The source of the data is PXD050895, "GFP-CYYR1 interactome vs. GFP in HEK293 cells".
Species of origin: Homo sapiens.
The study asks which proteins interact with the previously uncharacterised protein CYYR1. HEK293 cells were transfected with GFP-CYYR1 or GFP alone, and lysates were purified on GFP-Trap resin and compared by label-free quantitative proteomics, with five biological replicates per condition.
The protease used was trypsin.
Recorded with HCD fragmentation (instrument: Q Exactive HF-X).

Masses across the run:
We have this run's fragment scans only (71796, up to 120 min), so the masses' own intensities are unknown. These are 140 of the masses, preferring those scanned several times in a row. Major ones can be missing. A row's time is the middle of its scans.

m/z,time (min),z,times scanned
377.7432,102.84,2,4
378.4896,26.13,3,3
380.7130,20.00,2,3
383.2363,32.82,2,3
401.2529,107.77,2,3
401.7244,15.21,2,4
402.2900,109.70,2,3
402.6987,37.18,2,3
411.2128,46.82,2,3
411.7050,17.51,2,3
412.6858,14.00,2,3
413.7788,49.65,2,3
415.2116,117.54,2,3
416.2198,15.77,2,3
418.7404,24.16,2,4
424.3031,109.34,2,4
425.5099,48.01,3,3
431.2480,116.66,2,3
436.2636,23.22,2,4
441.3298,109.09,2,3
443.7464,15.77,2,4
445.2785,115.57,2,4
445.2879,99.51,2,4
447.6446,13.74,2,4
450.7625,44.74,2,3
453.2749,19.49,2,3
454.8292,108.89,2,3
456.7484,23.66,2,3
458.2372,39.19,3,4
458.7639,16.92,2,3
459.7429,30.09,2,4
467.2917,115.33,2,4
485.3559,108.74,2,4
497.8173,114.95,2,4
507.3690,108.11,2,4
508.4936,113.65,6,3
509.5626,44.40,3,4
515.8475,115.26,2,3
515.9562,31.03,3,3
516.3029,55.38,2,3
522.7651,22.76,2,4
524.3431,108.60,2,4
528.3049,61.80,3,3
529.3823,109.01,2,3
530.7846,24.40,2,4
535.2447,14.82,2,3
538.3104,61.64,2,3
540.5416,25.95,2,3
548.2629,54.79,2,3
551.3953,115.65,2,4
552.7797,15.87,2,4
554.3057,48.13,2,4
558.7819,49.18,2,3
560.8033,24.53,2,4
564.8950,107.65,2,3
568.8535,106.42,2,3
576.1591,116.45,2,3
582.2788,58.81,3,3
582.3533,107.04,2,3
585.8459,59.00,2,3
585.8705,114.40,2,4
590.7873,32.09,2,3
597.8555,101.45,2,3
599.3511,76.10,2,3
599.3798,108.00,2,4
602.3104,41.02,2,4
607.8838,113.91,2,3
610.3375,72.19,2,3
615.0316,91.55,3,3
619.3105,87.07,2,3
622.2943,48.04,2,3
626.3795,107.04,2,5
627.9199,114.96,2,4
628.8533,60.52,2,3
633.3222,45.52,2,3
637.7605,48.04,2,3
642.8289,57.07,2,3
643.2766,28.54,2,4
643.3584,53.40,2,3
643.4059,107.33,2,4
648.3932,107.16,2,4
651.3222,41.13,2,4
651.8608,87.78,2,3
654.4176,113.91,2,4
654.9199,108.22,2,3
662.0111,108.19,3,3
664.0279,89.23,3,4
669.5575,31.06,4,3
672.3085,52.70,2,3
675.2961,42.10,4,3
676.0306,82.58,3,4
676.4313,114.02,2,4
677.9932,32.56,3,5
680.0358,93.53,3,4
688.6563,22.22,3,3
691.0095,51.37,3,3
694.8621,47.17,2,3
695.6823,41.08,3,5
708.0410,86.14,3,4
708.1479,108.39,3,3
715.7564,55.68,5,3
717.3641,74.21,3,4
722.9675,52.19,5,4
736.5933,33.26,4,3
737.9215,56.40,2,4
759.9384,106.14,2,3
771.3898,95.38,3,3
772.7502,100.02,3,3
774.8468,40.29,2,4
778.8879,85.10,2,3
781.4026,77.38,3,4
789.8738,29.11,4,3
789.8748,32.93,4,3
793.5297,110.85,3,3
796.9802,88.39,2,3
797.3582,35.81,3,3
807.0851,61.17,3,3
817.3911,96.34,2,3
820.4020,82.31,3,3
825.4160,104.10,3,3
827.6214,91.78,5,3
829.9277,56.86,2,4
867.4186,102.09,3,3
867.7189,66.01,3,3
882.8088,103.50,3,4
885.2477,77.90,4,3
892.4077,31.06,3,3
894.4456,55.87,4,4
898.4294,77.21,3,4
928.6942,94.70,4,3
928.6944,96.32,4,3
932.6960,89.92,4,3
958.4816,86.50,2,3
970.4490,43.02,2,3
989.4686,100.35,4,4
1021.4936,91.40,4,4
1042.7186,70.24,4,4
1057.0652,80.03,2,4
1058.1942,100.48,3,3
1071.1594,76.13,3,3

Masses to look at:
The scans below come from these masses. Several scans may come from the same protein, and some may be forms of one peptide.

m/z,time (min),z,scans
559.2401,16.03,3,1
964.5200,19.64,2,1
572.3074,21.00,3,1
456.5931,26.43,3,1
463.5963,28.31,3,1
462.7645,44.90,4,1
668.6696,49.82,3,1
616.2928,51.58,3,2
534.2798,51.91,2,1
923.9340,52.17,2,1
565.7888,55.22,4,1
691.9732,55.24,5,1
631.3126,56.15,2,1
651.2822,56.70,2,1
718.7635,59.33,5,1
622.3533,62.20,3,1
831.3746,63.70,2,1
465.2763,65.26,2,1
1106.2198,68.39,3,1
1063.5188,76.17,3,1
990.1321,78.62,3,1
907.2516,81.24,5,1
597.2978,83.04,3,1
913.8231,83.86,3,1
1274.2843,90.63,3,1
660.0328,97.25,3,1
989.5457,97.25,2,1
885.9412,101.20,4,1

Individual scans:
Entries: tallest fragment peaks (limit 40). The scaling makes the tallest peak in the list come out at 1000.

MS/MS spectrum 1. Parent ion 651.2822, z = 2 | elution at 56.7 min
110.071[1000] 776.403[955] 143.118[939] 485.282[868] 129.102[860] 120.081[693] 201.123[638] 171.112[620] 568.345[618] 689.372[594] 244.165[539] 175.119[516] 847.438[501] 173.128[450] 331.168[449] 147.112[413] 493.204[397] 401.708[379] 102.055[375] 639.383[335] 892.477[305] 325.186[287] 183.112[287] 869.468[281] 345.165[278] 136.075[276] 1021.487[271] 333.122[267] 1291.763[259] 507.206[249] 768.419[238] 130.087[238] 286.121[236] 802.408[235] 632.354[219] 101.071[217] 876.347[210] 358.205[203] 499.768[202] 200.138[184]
Peaks accounted for: none
Likeliest peptide: unknown

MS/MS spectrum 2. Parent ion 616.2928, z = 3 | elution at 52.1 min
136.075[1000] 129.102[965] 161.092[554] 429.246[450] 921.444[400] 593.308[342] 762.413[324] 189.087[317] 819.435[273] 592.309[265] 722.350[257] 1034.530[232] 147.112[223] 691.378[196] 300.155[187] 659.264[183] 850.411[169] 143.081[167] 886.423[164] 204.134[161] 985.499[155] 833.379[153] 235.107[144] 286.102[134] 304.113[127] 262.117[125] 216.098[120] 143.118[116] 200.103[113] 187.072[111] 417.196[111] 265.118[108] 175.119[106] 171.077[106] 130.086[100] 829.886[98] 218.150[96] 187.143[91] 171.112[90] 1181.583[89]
Peaks accounted for:
y1 +K	147.112
y2 +G	204.134
y6	593.308
y7 +E	722.350
y8 +Q	850.411
y9 +A	921.444
y10 +L	1034.530
b2 +TS	189.087
b3 +D	304.113
y1-H2O	129.102
y1-NH3	130.086
y8-NH3	833.379
y8-NH3++	417.196
b2-H2O	171.077
b3-H2O	286.102
a2	161.092
Likeliest peptide: TSDFNTFLAQEGCTKGK [99%]
Source protein: Cysteine and histidine-rich domain-containing protein 1 (CHORDC1, Q9UHD1)

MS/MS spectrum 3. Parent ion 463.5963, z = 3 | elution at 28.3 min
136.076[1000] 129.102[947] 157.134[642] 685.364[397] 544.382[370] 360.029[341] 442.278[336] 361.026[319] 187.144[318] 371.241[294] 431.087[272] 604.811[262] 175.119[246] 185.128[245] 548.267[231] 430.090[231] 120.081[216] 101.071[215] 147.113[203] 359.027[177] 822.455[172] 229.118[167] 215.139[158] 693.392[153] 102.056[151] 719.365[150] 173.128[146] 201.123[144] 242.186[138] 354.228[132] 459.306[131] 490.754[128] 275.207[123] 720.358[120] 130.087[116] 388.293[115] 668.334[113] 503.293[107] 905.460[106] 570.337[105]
Peaks accounted for:
y1 +R	175.119
y4 +AEK	503.293
y6 +SE	719.365
y8 +SV	905.460
b2 +KI	242.186
E immonium	102.056
Likeliest peptide: KIEISVSEAEKR [90%]
Source protein: Sorting nexin-4 (SNX4, O95219)

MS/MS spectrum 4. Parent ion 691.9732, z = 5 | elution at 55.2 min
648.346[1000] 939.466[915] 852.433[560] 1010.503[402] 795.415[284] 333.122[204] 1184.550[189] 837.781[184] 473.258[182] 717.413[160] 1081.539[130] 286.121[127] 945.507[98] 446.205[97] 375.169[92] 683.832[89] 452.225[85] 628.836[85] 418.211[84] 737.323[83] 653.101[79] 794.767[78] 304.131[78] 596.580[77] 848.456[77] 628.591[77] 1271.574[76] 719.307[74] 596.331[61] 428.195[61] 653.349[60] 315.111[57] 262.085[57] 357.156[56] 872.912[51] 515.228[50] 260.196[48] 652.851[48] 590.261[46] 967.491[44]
Peaks accounted for:
y2 +LK	260.196
y6	717.413
y7 +M	848.456
y8 +P	945.507
y8++	473.258
b8	967.491
b21+++	794.767
b22+++ +E	837.781
Likeliest peptide: FQEHIIQAPKPVEAIKRPSPDEPMTNLELK [60%]
Source protein: Cysteine and histidine-rich domain-containing protein 1 (CHORDC1, Q9UHD1), if the peptide is right

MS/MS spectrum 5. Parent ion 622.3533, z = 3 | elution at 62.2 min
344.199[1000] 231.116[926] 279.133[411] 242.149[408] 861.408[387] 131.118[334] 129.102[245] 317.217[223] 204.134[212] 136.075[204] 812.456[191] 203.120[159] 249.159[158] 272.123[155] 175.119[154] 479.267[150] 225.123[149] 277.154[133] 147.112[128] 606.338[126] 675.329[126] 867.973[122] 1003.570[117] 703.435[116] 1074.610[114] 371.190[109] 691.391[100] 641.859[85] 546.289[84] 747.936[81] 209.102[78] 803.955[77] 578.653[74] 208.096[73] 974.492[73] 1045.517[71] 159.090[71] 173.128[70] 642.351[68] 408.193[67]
Peaks accounted for:
y1 +K	147.112
y2 +G	204.134
y3 +L	317.217
y7	703.435
y10 +SNV	1003.570
y11 +A	1074.610
y12++ +H	606.338
y13++ +A	641.859
y14++ +V	691.391
y15++ +I	747.936
y16++ +E	812.456
b2 +LQ	242.149
b3 +E	371.190
y1-H2O	129.102
y17-NH3++	867.973
b2-NH3	225.123
Likeliest peptide: LQEIVAHASNVSSLVLGK [99%]
Source protein: Katanin p80 WD40 repeat-containing subunit B1 (KATNB1, Q9BVA0)
Likely co-fragmented peptide: EAAIWELEER (2+, m/z 623.31): y1 175.119, b3 272.123, y4 546.289, y5 675.329, y6 861.408, y7 974.492

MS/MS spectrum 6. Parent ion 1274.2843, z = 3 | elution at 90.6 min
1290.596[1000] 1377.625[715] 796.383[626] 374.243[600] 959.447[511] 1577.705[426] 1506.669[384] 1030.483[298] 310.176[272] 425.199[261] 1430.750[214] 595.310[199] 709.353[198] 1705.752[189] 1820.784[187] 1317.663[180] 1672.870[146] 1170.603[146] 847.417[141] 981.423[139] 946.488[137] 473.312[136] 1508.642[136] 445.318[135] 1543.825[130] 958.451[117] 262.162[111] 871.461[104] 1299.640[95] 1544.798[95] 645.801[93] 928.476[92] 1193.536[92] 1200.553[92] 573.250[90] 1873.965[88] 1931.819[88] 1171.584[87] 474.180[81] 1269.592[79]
Peaks accounted for:
y2 +YK	310.176
y3 +D	425.199
y5 +GI	595.310
y6 +N	709.353
y7 +S	796.383
y8 +Y	959.447
y9 +A	1030.483
y10 +Y	1193.536
y11 +P	1290.596
y11++	645.801
y12 +S	1377.625
y13 +E	1506.669
y14 +A	1577.705
y16 +GA	1705.752
y17 +D	1820.784
b3 +FLL	374.243
b4 +V	473.312
b8	847.417
b9 +V	946.488
b13	1317.663
b14 +I	1430.750
b15 +L	1543.825
b16 +E	1672.870
y18-NH3	1931.819
b9-H2O	928.476
b12-H2O	1170.603
b12-NH3	1171.584
b13-H2O	1299.640
b17-H2O++	871.461
a4	445.318
Likeliest peptide: FLLVGDSDVGKGEILESLQDGAAESPYAYSNGIDYK [99%]
Source protein: Ras-related protein Rab-40C (RAB40C, Q96S21)

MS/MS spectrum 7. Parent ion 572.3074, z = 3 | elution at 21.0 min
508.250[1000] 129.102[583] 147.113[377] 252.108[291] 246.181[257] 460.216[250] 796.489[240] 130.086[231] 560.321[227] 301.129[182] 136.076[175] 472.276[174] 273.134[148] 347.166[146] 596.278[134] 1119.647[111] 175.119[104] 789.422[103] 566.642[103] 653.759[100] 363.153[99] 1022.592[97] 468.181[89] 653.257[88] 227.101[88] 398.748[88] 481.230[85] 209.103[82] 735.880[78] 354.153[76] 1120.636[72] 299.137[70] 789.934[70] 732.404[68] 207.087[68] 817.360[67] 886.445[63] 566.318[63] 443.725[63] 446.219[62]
Peaks accounted for:
y1 +K	147.113
y2 +V	246.181
y4 +PE	472.276
y7 +PVK	796.489
y7++	398.748
y9 +PE	1022.592
y10 +P	1119.647
y10++	560.321
y13++ +SEK	732.404
y14++ +N	789.422
b2 +HN	252.108
b4 +SE	468.181
b5 +K	596.278
b6++ +P	347.166
b8++ +PE	460.216
y1-H2O	129.102
y1-NH3	130.086
PE internal	227.101
Likeliest peptide: HNSEKPPEPVKPEVK [99%]
Source protein: Cysteine and histidine-rich domain-containing protein 1 (CHORDC1, Q9UHD1)

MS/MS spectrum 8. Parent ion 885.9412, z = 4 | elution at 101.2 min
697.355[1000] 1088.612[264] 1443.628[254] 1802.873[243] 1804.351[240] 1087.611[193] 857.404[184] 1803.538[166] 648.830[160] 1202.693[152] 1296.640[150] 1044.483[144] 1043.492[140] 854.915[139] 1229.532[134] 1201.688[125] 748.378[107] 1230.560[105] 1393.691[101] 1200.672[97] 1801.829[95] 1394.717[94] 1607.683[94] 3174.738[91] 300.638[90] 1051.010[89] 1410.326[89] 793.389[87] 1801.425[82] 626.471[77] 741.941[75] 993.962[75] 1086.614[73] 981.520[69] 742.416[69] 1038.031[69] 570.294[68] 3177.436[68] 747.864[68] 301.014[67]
Peaks accounted for:
y12	1296.640
y12++	648.830
y13 +P	1393.691
y13++	697.355
y14++ +T	747.864
y16++ +VD	854.915
y16+++	570.294
b7	857.404
b8 +W	1043.492
b10 +GE	1229.532
b12 +VD	1443.628
Likeliest peptide: [Gln->pyro-Glu]-QFLRDVDWGEVDYLIVDTPPGTSDEHLSVVR [60%]
Source protein: Cytosolic Fe-S cluster assembly factor NUBP1 (NUBP1, P53384), if the peptide is right

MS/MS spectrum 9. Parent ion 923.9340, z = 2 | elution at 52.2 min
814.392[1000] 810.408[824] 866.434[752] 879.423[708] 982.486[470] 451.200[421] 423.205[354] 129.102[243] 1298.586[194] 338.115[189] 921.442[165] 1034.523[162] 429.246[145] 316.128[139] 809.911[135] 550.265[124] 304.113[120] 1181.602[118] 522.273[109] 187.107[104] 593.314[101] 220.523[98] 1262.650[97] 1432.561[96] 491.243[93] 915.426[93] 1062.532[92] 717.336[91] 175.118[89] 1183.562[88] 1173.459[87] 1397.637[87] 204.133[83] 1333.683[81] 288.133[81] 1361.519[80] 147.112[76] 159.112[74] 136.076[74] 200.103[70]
The same neutral mass as scan 2, in a different charge state and at about the same time. The peaks in common include that scan's b3, y1, y2, y6, y9 and y10.
Peaks accounted for:
y1 +K	147.112
y2 +G	204.133
y6	593.314
y9 +AQE	921.442
y10 +L	1034.523
y11 +F	1181.602
b3 +TSD	304.113
y1-H2O	129.102
y2-NH3	187.107
prec-NH3++	915.426
Likeliest peptide: TSDFNTFLAQEGCTKGK [90%]
Source protein: Cysteine and histidine-rich domain-containing protein 1 (CHORDC1, Q9UHD1)

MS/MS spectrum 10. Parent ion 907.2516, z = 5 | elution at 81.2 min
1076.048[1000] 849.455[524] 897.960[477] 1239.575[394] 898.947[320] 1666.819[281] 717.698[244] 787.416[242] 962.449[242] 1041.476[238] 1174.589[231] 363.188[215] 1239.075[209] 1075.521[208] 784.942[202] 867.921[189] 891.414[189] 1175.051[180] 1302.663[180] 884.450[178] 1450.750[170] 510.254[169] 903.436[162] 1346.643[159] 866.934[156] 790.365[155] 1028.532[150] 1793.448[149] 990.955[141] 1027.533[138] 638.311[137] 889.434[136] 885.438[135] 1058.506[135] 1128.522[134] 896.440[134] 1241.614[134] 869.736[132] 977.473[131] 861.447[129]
Peaks accounted for:
y19++	1027.533
y20++ +P	1076.048
y20+++	717.698
y24+++	889.434
b16++	990.955
b17++ +T	1041.476
b20++ +WIP	1239.575
prec-H2O^5	903.436
Likeliest peptide: DKQVLLHWGYYPDSYDTWIPASEIEASVEDAPTPEKPRK isolated at M+1 [35%]; else GM[Oxidation]FATNVTENVLNSSRVQEAIAEVAAELNPDGSAQQQSKAVNK [15%]
Source protein: SWI/SNF complex subunit SMARCC2 (SMARCC2, Q8TAQ2), if the peptide is right

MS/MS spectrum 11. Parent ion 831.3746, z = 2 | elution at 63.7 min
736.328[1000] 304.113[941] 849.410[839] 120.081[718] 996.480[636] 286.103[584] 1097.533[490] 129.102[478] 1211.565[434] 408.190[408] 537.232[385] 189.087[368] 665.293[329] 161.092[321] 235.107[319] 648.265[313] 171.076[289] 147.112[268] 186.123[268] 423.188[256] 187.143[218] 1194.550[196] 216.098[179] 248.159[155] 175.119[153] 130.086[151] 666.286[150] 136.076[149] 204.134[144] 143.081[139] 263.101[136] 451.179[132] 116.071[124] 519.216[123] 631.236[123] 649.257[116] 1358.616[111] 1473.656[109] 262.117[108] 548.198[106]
Compared with scan 9, this peptide measures about 185.12 Da lighter. Shared peaks include that scan's b3 and y1. Moved by the same mass: that scan's y6 to 408.190 (y4 here), y9 to 736.328 (y7 here), y10 to 849.410 (y8 here), y11 to 996.480 (y9 here).
Peaks accounted for:
y1 +K	147.112
y2 +T	248.159
y4 +GC	408.190
y5 +E	537.232
y6 +Q	665.293
y7 +A	736.328
y8 +L	849.410
y9 +F	996.480
y10 +T	1097.533
y11 +N	1211.565
y13 +DF	1473.656
b2 +TS	189.087
b3 +D	304.113
b4 +F	451.179
y1-H2O	129.102
y1-NH3	130.086
y5-H2O	519.216
y11-NH3	1194.550
b2-H2O	171.076
b3-H2O	286.103
b5-NH3	548.198
b6-H2O	648.265
a2	161.092
a4	423.188
NT internal	216.098
DF-CO internal	235.107
FN internal	262.117
DF internal	263.101
F immonium	120.081
Likeliest peptide: TSDFNTFLAQEGCTK [99%]
Source protein: Cysteine and histidine-rich domain-containing protein 1 (CHORDC1, Q9UHD1)

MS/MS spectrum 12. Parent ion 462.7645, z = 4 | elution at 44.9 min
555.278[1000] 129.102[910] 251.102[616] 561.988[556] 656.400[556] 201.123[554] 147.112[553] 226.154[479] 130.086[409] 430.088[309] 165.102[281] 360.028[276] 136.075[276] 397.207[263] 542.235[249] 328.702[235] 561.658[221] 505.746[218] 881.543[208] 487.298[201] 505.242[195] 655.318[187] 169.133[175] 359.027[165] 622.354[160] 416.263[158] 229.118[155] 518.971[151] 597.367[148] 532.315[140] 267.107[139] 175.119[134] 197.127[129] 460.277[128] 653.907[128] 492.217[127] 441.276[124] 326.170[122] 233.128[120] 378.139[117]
Peaks accounted for:
y1 +K	147.112
y4 +EAI	460.277
y6 +PV	656.400
y6++	328.702
y8 +PK	881.543
y8++	441.276
y11++ +IQA	597.367
y12++ +I	653.907
b4	542.235
b5 +I	655.318
y1-H2O	129.102
y1-NH3	130.086
y10-NH3++	532.315
PVE internal	326.170
PVEA internal	397.207
PKPVEA internal	622.354
Likeliest peptide: FQEHIIQAPKPVEAIK [90%]
Source protein: Cysteine and histidine-rich domain-containing protein 1 (CHORDC1, Q9UHD1)

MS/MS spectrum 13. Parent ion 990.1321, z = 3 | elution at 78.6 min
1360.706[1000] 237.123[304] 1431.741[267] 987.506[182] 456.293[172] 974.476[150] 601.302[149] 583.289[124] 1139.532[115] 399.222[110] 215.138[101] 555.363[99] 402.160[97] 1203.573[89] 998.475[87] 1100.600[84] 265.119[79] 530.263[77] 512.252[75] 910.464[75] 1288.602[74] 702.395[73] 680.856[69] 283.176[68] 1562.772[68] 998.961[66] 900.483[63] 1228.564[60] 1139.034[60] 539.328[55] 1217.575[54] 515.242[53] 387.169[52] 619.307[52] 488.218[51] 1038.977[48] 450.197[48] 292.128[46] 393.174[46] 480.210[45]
Peaks accounted for:
y4	480.210
y8	974.476
y11 +SGV	1217.575
y18++	1038.977
y20++ +SL	1139.034
y21++ +E	1203.573
y23++ +GL	1288.602
b2 +TY	265.119
b3 +Q	393.174
b4 +G	450.197
a2	237.123
y20++ 13C	1139.532
Likeliest peptide: TYQGLESLEEVCVYHSGVPIFHEGM[Oxidation]K [90%]
Source protein: Cysteine and histidine-rich domain-containing protein 1 (CHORDC1, Q9UHD1)
Likely co-fragmented peptide: TLTTMAPYLSTEDVPLAR (2+, m/z 990.01): b2 215.138, y4 456.293, y5 555.363, b6 619.307, y9 987.506, y12 1360.706, y13 1431.741

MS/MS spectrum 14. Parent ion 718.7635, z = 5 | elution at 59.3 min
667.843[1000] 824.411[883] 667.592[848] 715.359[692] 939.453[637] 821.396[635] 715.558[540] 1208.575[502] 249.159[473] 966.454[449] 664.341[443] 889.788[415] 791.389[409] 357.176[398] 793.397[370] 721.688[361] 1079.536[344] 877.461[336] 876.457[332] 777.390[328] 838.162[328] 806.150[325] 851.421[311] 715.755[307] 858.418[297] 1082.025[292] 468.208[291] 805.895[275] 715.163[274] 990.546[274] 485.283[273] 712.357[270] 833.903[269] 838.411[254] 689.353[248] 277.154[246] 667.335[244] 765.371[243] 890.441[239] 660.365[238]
Peaks accounted for:
y6	664.341
y19++	1082.025
y19+++	721.688
y20+++ +M	765.371
y22+++ +PA	821.396
b4-NH3	468.208
prec-H2O^5	715.163
prec-NH3^5	715.359
IQD internal	357.176
PMQQAR internal	712.357
prec-NH3^5 13C	715.558
prec-NH3^5 13C2	715.755
Likeliest peptide: QIQDMLGLTKPAMPMQQARPAQPQEHPFASSR [60%]
Source protein: Protein transport protein Sec23B (SEC23B, Q15437), if the peptide is right

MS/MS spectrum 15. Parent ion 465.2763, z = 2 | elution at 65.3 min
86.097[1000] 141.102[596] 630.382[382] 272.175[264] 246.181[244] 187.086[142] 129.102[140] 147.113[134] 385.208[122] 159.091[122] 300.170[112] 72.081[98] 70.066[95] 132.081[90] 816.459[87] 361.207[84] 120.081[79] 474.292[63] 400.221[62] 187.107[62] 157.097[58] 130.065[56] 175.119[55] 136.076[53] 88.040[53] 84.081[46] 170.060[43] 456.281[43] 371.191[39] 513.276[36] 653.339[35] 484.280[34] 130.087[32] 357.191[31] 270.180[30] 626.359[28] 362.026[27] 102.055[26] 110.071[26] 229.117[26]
Peaks accounted for:
y1 +K	147.113
y2 +V	246.181
y3 +D	361.207
y4 +I	474.292
y6 +GV	630.382
y7 +W	816.459
b2 +LW	300.170
b3 +G	357.191
y1-H2O	129.102
y1-NH3	130.087
y4-H2O	456.281
y7-NH3++	400.221
a2	272.175
GV internal	157.097
ID internal	229.117
GVI internal	270.180
GVID internal	385.208
V immonium	72.081
K-NH3 immonium	84.081
L/I immonium	86.097
D immonium	88.040
W immonium	159.091
Likeliest peptide: LWGVIDVK [99%]
Source protein: Cysteine and histidine-rich domain-containing protein 1 (CHORDC1, Q9UHD1)

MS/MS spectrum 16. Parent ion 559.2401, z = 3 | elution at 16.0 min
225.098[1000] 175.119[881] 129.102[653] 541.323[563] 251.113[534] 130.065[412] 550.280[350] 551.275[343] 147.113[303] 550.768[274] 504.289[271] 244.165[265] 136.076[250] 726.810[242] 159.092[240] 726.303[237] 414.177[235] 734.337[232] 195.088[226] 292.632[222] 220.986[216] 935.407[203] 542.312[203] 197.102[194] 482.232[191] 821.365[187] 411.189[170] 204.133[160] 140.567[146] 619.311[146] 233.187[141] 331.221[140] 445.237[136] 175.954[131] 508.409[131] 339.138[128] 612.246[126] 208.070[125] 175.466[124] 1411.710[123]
Peaks accounted for:
y1 +K	147.113
y4 +SRN	504.289
y5 +D	619.311
y6 +D	734.337
y7 +S	821.365
y7++	411.189
y8 +N	935.407
y12++	726.303
b2 +SH	225.098
b3 +N	339.138
b5 +SW	612.246
y1-H2O	129.102
a2	197.102
W immonium	159.092
y12++ 13C	726.810
Likeliest peptide: SHNSWENSDDSRNK [99%]
Source protein: Echinoderm microtubule-associated protein-like 4 (EML4, Q9HC35)

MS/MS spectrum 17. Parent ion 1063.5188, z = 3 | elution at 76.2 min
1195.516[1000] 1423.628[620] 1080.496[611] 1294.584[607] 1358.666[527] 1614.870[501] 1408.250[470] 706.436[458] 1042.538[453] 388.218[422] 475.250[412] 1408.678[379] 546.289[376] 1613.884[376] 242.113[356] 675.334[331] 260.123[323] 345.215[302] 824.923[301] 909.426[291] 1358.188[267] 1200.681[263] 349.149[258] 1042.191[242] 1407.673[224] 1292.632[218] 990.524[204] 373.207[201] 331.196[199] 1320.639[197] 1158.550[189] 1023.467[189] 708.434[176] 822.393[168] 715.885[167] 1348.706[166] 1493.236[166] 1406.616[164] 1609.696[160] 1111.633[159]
Peaks accounted for:
y3 +PSK	331.196
y4 +G	388.218
y5 +S	475.250
y6 +A	546.289
y7 +E	675.334
y8 +F	822.393
y9 +S	909.426
y10 +N	1023.467
y11 +G	1080.496
y12 +D	1195.516
y13 +V	1294.584
y14 +E	1423.628
b10	990.524
b12 +PI	1200.681
y14-NH3	1406.616
b14-H2O++	715.885
b16-H2O++	824.923
SGP internal	242.113
NSF internal	349.149
Likeliest peptide: LVSQTGPVHAPIFTMSVEVDGNSFEASGPSK [90%]
Source protein: Interleukin enhancer-binding factor 3 (ILF3, Q12906)

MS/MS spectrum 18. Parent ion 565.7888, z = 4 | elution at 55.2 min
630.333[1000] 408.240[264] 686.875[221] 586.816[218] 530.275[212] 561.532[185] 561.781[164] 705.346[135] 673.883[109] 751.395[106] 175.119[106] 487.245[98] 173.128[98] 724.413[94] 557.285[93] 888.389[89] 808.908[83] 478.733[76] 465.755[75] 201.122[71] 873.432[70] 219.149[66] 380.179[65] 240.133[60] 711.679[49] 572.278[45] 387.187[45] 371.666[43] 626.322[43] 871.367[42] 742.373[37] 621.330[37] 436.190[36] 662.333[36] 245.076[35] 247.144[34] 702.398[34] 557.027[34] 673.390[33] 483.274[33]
Peaks accounted for: none
Likeliest peptide: unidentified

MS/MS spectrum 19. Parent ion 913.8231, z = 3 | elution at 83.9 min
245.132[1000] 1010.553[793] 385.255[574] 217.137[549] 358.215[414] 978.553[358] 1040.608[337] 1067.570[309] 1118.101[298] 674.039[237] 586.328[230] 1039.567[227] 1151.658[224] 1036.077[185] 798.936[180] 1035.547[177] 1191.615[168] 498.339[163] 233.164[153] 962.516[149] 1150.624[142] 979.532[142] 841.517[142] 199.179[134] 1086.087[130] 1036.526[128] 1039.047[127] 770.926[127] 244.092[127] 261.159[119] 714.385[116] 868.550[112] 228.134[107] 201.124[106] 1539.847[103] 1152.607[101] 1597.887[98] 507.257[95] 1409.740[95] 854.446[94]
Peaks accounted for:
y3 +PIR	385.255
y4 +I	498.339
y7 +ELK	868.550
y9 +GD	1040.608
y14	1539.847
y15++ +G	798.936
y19++	1010.553
y20++ +G	1039.047
y21++ +G	1067.570
y22++ +T	1118.101
y23++ +F	1191.615
b2 +IM	245.132
b3 +L	358.215
y16-NH3++	854.446
y19-CH4SO++	978.553
y22-CH4SO++	1086.087
a2	217.137
LF-CO internal	233.164
LF internal	261.159
Likeliest peptide: IMLFTGGPPTQGPGM[Oxidation]VVGDELKIPIR [90%]
Source protein: Protein transport protein Sec23B (SEC23B, Q15437)

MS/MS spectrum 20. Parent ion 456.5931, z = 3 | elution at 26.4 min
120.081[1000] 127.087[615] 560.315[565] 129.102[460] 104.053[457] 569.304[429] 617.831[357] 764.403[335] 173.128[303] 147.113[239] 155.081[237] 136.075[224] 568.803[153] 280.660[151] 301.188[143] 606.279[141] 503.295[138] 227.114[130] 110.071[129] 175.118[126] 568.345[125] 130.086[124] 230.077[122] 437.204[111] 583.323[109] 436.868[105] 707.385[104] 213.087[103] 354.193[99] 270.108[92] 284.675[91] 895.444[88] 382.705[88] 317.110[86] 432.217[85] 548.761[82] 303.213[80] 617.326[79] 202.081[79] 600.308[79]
Peaks accounted for:
y1 +K	147.113
y3 +PG	301.188
y6 +PVA	568.345
y6++	284.675
b6	600.308
y1-H2O	129.102
y1-NH3	130.086
b2-NH3	227.114
Likeliest peptide: SRAPTSVTPVAPGK [90%]
Source protein: mRNA-decapping enzyme 1B (DCP1B, Q8IZD4)
Likely co-fragmented peptide: GPDNSMGFGAERK (3+, m/z 455.88): b2 155.081, b3 270.108, y2 303.213, y4 503.295, y5 560.315, y6 707.385, y7 764.403, y8 895.444

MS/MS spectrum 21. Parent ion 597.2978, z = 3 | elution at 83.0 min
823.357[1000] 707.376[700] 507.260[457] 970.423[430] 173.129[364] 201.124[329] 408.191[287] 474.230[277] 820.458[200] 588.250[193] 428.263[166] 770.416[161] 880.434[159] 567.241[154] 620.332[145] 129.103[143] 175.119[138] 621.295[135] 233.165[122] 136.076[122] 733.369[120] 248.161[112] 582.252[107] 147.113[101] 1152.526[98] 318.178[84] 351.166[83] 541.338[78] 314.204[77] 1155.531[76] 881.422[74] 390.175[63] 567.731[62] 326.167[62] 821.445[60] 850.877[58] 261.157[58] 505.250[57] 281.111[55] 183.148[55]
Peaks accounted for:
y1 +K	147.113
y2 +T	248.161
y3 +C	351.166
y4 +G	408.191
y5 +V	507.260
y7 +SI	707.376
y8 +L	820.458
b4	474.230
b5 +F	621.295
b7 +SD	823.357
b8 +F	970.423
y1-H2O	129.103
y4-H2O	390.175
b10-H2O	1152.526
LS-CO internal	173.129
LS internal	201.124
FL-CO internal	233.165
FL internal	261.157
Likeliest peptide: RTTDFSDFLSIVGCTK [99%]
Source protein: Cysteine and histidine-rich domain-containing protein 1 (CHORDC1, Q9UHD1)

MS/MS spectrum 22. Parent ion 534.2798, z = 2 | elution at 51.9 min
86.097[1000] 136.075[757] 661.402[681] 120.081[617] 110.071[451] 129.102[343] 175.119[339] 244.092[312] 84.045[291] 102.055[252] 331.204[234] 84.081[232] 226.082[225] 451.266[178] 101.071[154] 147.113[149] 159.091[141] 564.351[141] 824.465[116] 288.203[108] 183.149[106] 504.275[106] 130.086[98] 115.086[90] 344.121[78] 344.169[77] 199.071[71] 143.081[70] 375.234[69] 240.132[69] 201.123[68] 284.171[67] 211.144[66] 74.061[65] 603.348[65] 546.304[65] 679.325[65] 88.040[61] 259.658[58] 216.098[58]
Peaks accounted for:
y1 +R	175.119
y2 +I	288.203
y3 +Y	451.266
y4 +L	564.351
y5 +P	661.402
y5++	331.204
y6 +Y	824.465
b2 +EN	244.092
b2-H2O	226.082
a1	102.055
a2	216.098
PL-CO internal	183.149
PL internal	211.144
E-H2O immonium	84.045
L/I immonium	86.097
Y immonium	136.075
Likeliest peptide: ENYPLYIR [99%]
Source protein: Trafficking protein particle complex subunit 2-like protein (TRAPPC2L, Q9UL33)

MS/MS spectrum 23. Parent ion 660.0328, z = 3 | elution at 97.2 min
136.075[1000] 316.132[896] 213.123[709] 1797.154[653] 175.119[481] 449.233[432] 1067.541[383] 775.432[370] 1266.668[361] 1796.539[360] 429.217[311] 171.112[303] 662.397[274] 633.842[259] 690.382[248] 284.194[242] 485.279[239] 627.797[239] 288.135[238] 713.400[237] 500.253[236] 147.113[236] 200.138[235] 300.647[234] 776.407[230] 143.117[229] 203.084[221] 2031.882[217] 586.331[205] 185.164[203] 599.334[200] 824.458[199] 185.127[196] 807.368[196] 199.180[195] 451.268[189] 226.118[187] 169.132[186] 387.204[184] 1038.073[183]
Against scan 22, this peptide measures about 910.53 Da heavier. Shared peaks include that scan's y1, y3 and y6.
Peaks accounted for:
y1 +R	175.119
y3 +YI	451.268
y6 +YPL	824.458
y8 +EN	1067.541
y10 +AK	1266.668
y10++	633.842
y11++ +I	690.382
y13++ +AV	775.432
b2 +[Acetyl]-AV	213.123
b3 +C	316.132
b4 +I	429.217
b5 +A	500.253
b6 +V	599.334
a2	185.127
a3	288.135
AV-CO internal	143.117
AV internal	171.112
AK internal	200.138
VC internal	203.084
IAV internal	284.194
VCIA internal	387.204
Y immonium	136.075
Likeliest peptide: [Acetyl]-AVCIAVIAKENYPLYIR [99%]
Source protein: Trafficking protein particle complex subunit 2-like protein (TRAPPC2L, Q9UL33)

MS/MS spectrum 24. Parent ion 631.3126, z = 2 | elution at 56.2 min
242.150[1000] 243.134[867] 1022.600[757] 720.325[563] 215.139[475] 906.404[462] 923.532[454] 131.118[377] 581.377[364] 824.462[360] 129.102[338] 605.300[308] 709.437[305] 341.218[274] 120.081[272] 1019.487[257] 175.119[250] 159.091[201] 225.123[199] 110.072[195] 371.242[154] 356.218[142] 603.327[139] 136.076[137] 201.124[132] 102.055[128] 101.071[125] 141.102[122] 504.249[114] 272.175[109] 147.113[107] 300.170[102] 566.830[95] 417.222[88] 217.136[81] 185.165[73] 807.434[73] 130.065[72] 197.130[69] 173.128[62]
Peaks accounted for:
y1 +R	175.119
y4 +GQG	417.222
y5 +S	504.249
y6 +T	605.300
y7 +D	720.325
y8 +W	906.404
y9 +L	1019.487
b2 +LE	243.134
b3 +L	356.218
b2-H2O	225.123
a2	215.139
Q immonium	101.071
E immonium	102.055
W immonium	159.091
Likeliest peptide: LELWDTSGQGR [99%]
Source protein: Ras-related protein Rab-40C (RAB40C, Q96S21)

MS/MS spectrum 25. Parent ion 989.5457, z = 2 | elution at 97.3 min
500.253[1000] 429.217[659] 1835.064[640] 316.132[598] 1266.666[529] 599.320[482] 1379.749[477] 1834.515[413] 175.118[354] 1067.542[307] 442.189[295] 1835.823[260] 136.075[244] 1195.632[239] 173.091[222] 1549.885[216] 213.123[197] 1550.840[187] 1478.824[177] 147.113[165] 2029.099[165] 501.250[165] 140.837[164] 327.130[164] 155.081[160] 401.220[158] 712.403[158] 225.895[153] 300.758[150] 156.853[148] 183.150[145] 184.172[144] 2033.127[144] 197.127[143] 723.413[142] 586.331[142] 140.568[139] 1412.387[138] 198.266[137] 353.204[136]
The same neutral mass as scan 23, at another charge and at about the same time. The peaks in common include that scan's b2, b3, b4, b5, b6, y1, y8 and y10.
Peaks accounted for:
y1 +R	175.118
y8	1067.542
y9 +K	1195.632
y10 +A	1266.666
y11 +I	1379.749
y12 +V	1478.824
y13 +A	1549.885
b2 +[Acetyl]-AV	213.123
b3 +C	316.132
b4 +I	429.217
b5 +A	500.253
b6 +V	599.320
b7 +I	712.403
a4	401.220
Y immonium	136.075
Likeliest peptide: [Acetyl]-AVCIAVIAKENYPLYIR [99%]
Source protein: Trafficking protein particle complex subunit 2-like protein (TRAPPC2L, Q9UL33)

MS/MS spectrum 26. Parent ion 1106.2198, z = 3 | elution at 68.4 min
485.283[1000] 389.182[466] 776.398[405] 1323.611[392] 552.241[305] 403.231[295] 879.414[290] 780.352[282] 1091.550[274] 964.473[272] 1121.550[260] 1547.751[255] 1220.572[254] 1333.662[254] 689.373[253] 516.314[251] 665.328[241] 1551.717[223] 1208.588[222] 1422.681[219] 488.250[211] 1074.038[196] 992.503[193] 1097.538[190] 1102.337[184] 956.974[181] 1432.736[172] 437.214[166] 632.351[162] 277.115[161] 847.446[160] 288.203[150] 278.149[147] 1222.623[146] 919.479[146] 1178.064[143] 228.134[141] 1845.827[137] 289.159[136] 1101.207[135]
Relative to scan 17, the neutral mass is about 128.10 Da heavier. Moved by the same mass: scan 17's y4 to 516.314 (y5 here), y11 to 1208.588 (y12 here), y12 to 1323.611 (y13 here), y13 to 1422.681 (y14 here), y14 to 1551.717 (y15 here).
Peaks accounted for:
y5	516.314
y12	1208.588
y13 +D	1323.611
y14 +V	1422.681
y15 +E	1551.717
Likeliest peptide: LVSQTGPVHAPIFTMSVEVDGNSFEASGPSKK [60%]
Source protein: Interleukin enhancer-binding factor 3 (ILF3, Q12906), if the peptide is right

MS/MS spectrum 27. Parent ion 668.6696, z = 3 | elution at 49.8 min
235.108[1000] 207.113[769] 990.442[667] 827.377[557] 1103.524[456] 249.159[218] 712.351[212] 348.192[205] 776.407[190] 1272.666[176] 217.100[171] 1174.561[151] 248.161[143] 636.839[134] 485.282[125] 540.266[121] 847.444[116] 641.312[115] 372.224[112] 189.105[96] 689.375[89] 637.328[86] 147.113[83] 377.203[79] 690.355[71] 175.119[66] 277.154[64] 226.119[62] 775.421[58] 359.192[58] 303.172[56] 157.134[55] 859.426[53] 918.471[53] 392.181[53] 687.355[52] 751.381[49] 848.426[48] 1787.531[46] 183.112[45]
Peaks accounted for:
y1 +K	147.113
y6	775.421
y11	1272.666
y11++	636.839
y12++ +T	687.355
y14++ +GA	751.381
b2 +LC	217.100
a2	189.105
Likeliest peptide: LCASGAGATPDTAIEEIKEK [90%]
Source protein: Cytosolic Fe-S cluster assembly factor NUBP1 (NUBP1, P53384)
Likely co-fragmented peptide: YALYDATYETK (2+, m/z 669.32): b2 235.108, y2 248.161, b3 348.192, y3 377.203, y4 540.266, y5 641.312, y6 712.351, y7 827.377, y8 990.442, y9 1103.524, y10 1174.561

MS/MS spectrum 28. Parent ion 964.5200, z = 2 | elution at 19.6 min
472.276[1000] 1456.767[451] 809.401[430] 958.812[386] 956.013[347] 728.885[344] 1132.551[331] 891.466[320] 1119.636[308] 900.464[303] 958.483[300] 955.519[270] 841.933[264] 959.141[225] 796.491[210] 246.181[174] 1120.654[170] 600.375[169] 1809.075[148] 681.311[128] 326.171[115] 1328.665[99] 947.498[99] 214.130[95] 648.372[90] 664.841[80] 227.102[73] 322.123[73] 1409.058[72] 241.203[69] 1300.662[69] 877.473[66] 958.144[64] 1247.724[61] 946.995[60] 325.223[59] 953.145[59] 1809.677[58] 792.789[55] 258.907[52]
Relative to scan 7, this peptide measures about 213.13 Da heavier. The peaks in common include that scan's y2, y4, y7 and y10. Shifted by that mass: scan 7's b4 to 681.311 (b6 here), b5 to 809.401 (b7 here).
Peaks accounted for:
y2 +VK	246.181
y4 +PE	472.276
y5 +K	600.375
y7 +PV	796.491
y10 +PPE	1119.636
y11 +K	1247.724
b2 +GR	214.130
b6	681.311
b7 +K	809.401
b10 +PPE	1132.551
b12 +PV	1328.665
b12++	664.841
b13 +K	1456.767
b13++	728.885
b15++ +PE	841.933
b16++ +V	891.466
prec-H2O++	955.519
prec-NH3++	956.013
PE internal	227.102
PVK internal	325.223
EPV internal	326.171
PPEPVK internal	648.372
Likeliest peptide: GRHNSEKPPEPVKPEVK [99%]
Source protein: Cysteine and histidine-rich domain-containing protein 1 (CHORDC1, Q9UHD1)

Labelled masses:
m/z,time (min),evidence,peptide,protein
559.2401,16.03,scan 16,SHNSWENSDDSRNK,EML4
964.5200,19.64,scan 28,GRHNSEKPPEPVKPEVK,CHORDC1
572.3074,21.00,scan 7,HNSEKPPEPVKPEVK,CHORDC1
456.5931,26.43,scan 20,SRAPTSVTPVAPGK,DCP1B
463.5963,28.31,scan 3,KIEISVSEAEKR,SNX4
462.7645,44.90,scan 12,FQEHIIQAPKPVEAIK,CHORDC1
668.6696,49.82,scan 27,LCASGAGATPDTAIEEIKEK,NUBP1
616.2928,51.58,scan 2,TSDFNTFLAQEGCTKGK,CHORDC1
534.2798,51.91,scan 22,ENYPLYIR,TRAPPC2L
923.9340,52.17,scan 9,TSDFNTFLAQEGCTKGK,CHORDC1
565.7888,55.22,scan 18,unassigned,-
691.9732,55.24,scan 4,FQEHIIQAPKPVEAIKRPSPDEPMTNLELK (uncertain),"CHORDC1, if the peptide is right"
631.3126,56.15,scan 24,LELWDTSGQGR,RAB40C
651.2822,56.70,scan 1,unassigned,-
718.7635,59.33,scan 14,QIQDMLGLTKPAMPMQQARPAQPQEHPFASSR (uncertain),"SEC23B, if the peptide is right"
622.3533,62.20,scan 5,LQEIVAHASNVSSLVLGK,KATNB1
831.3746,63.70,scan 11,TSDFNTFLAQEGCTK,CHORDC1
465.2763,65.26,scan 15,LWGVIDVK,CHORDC1
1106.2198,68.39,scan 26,LVSQTGPVHAPIFTMSVEVDGNSFEASGPSKK (uncertain),"ILF3, if the peptide is right"
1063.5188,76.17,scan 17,LVSQTGPVHAPIFTMSVEVDGNSFEASGPSK,ILF3
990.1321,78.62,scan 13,TYQGLESLEEVCVYHSGVPIFHEGM[Oxidation]K,CHORDC1
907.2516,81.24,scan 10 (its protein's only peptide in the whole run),DKQVLLHWGYYPDSYDTWIPASEIEASVEDAPTPEKPRK isolated at M+1 (only a guess),"SMARCC2, if the peptide is right (rests on one peptide)"
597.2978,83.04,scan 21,RTTDFSDFLSIVGCTK,CHORDC1
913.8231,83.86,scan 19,IMLFTGGPPTQGPGM[Oxidation]VVGDELKIPIR,SEC23B
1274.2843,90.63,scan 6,FLLVGDSDVGKGEILESLQDGAAESPYAYSNGIDYK,RAB40C
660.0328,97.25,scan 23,[Acetyl]-AVCIAVIAKENYPLYIR,TRAPPC2L
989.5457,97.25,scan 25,[Acetyl]-AVCIAVIAKENYPLYIR,TRAPPC2L
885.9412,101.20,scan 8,[Gln->pyro-Glu]-QFLRDVDWGEVDYLIVDTPPGTSDEHLSVVR (uncertain),"NUBP1, if the peptide is right"

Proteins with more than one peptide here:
- Scans 2, 7, 9, 11, 12, 13, 15, 21 and 28: 8 peptides of Cysteine and histidine-rich domain-containing protein 1 (CHORDC1, Q9UHD1). These scans cover residues 46-78, 92-107, 165-190, 199-215 and 282-289 of its 332 residues. Scan 4 may belong here too.
- Scans 6 and 24: 2 peptides of Ras-related protein Rab-40C (RAB40C, Q96S21). These scans cover residues 17-52 and 65-75 of its 281 residues.
- Scans 22, 23 and 25: 2 peptides of Trafficking protein particle complex subunit 2-like protein (TRAPPC2L, Q9UL33). These scans cover residues 2-18 of its 140 residues.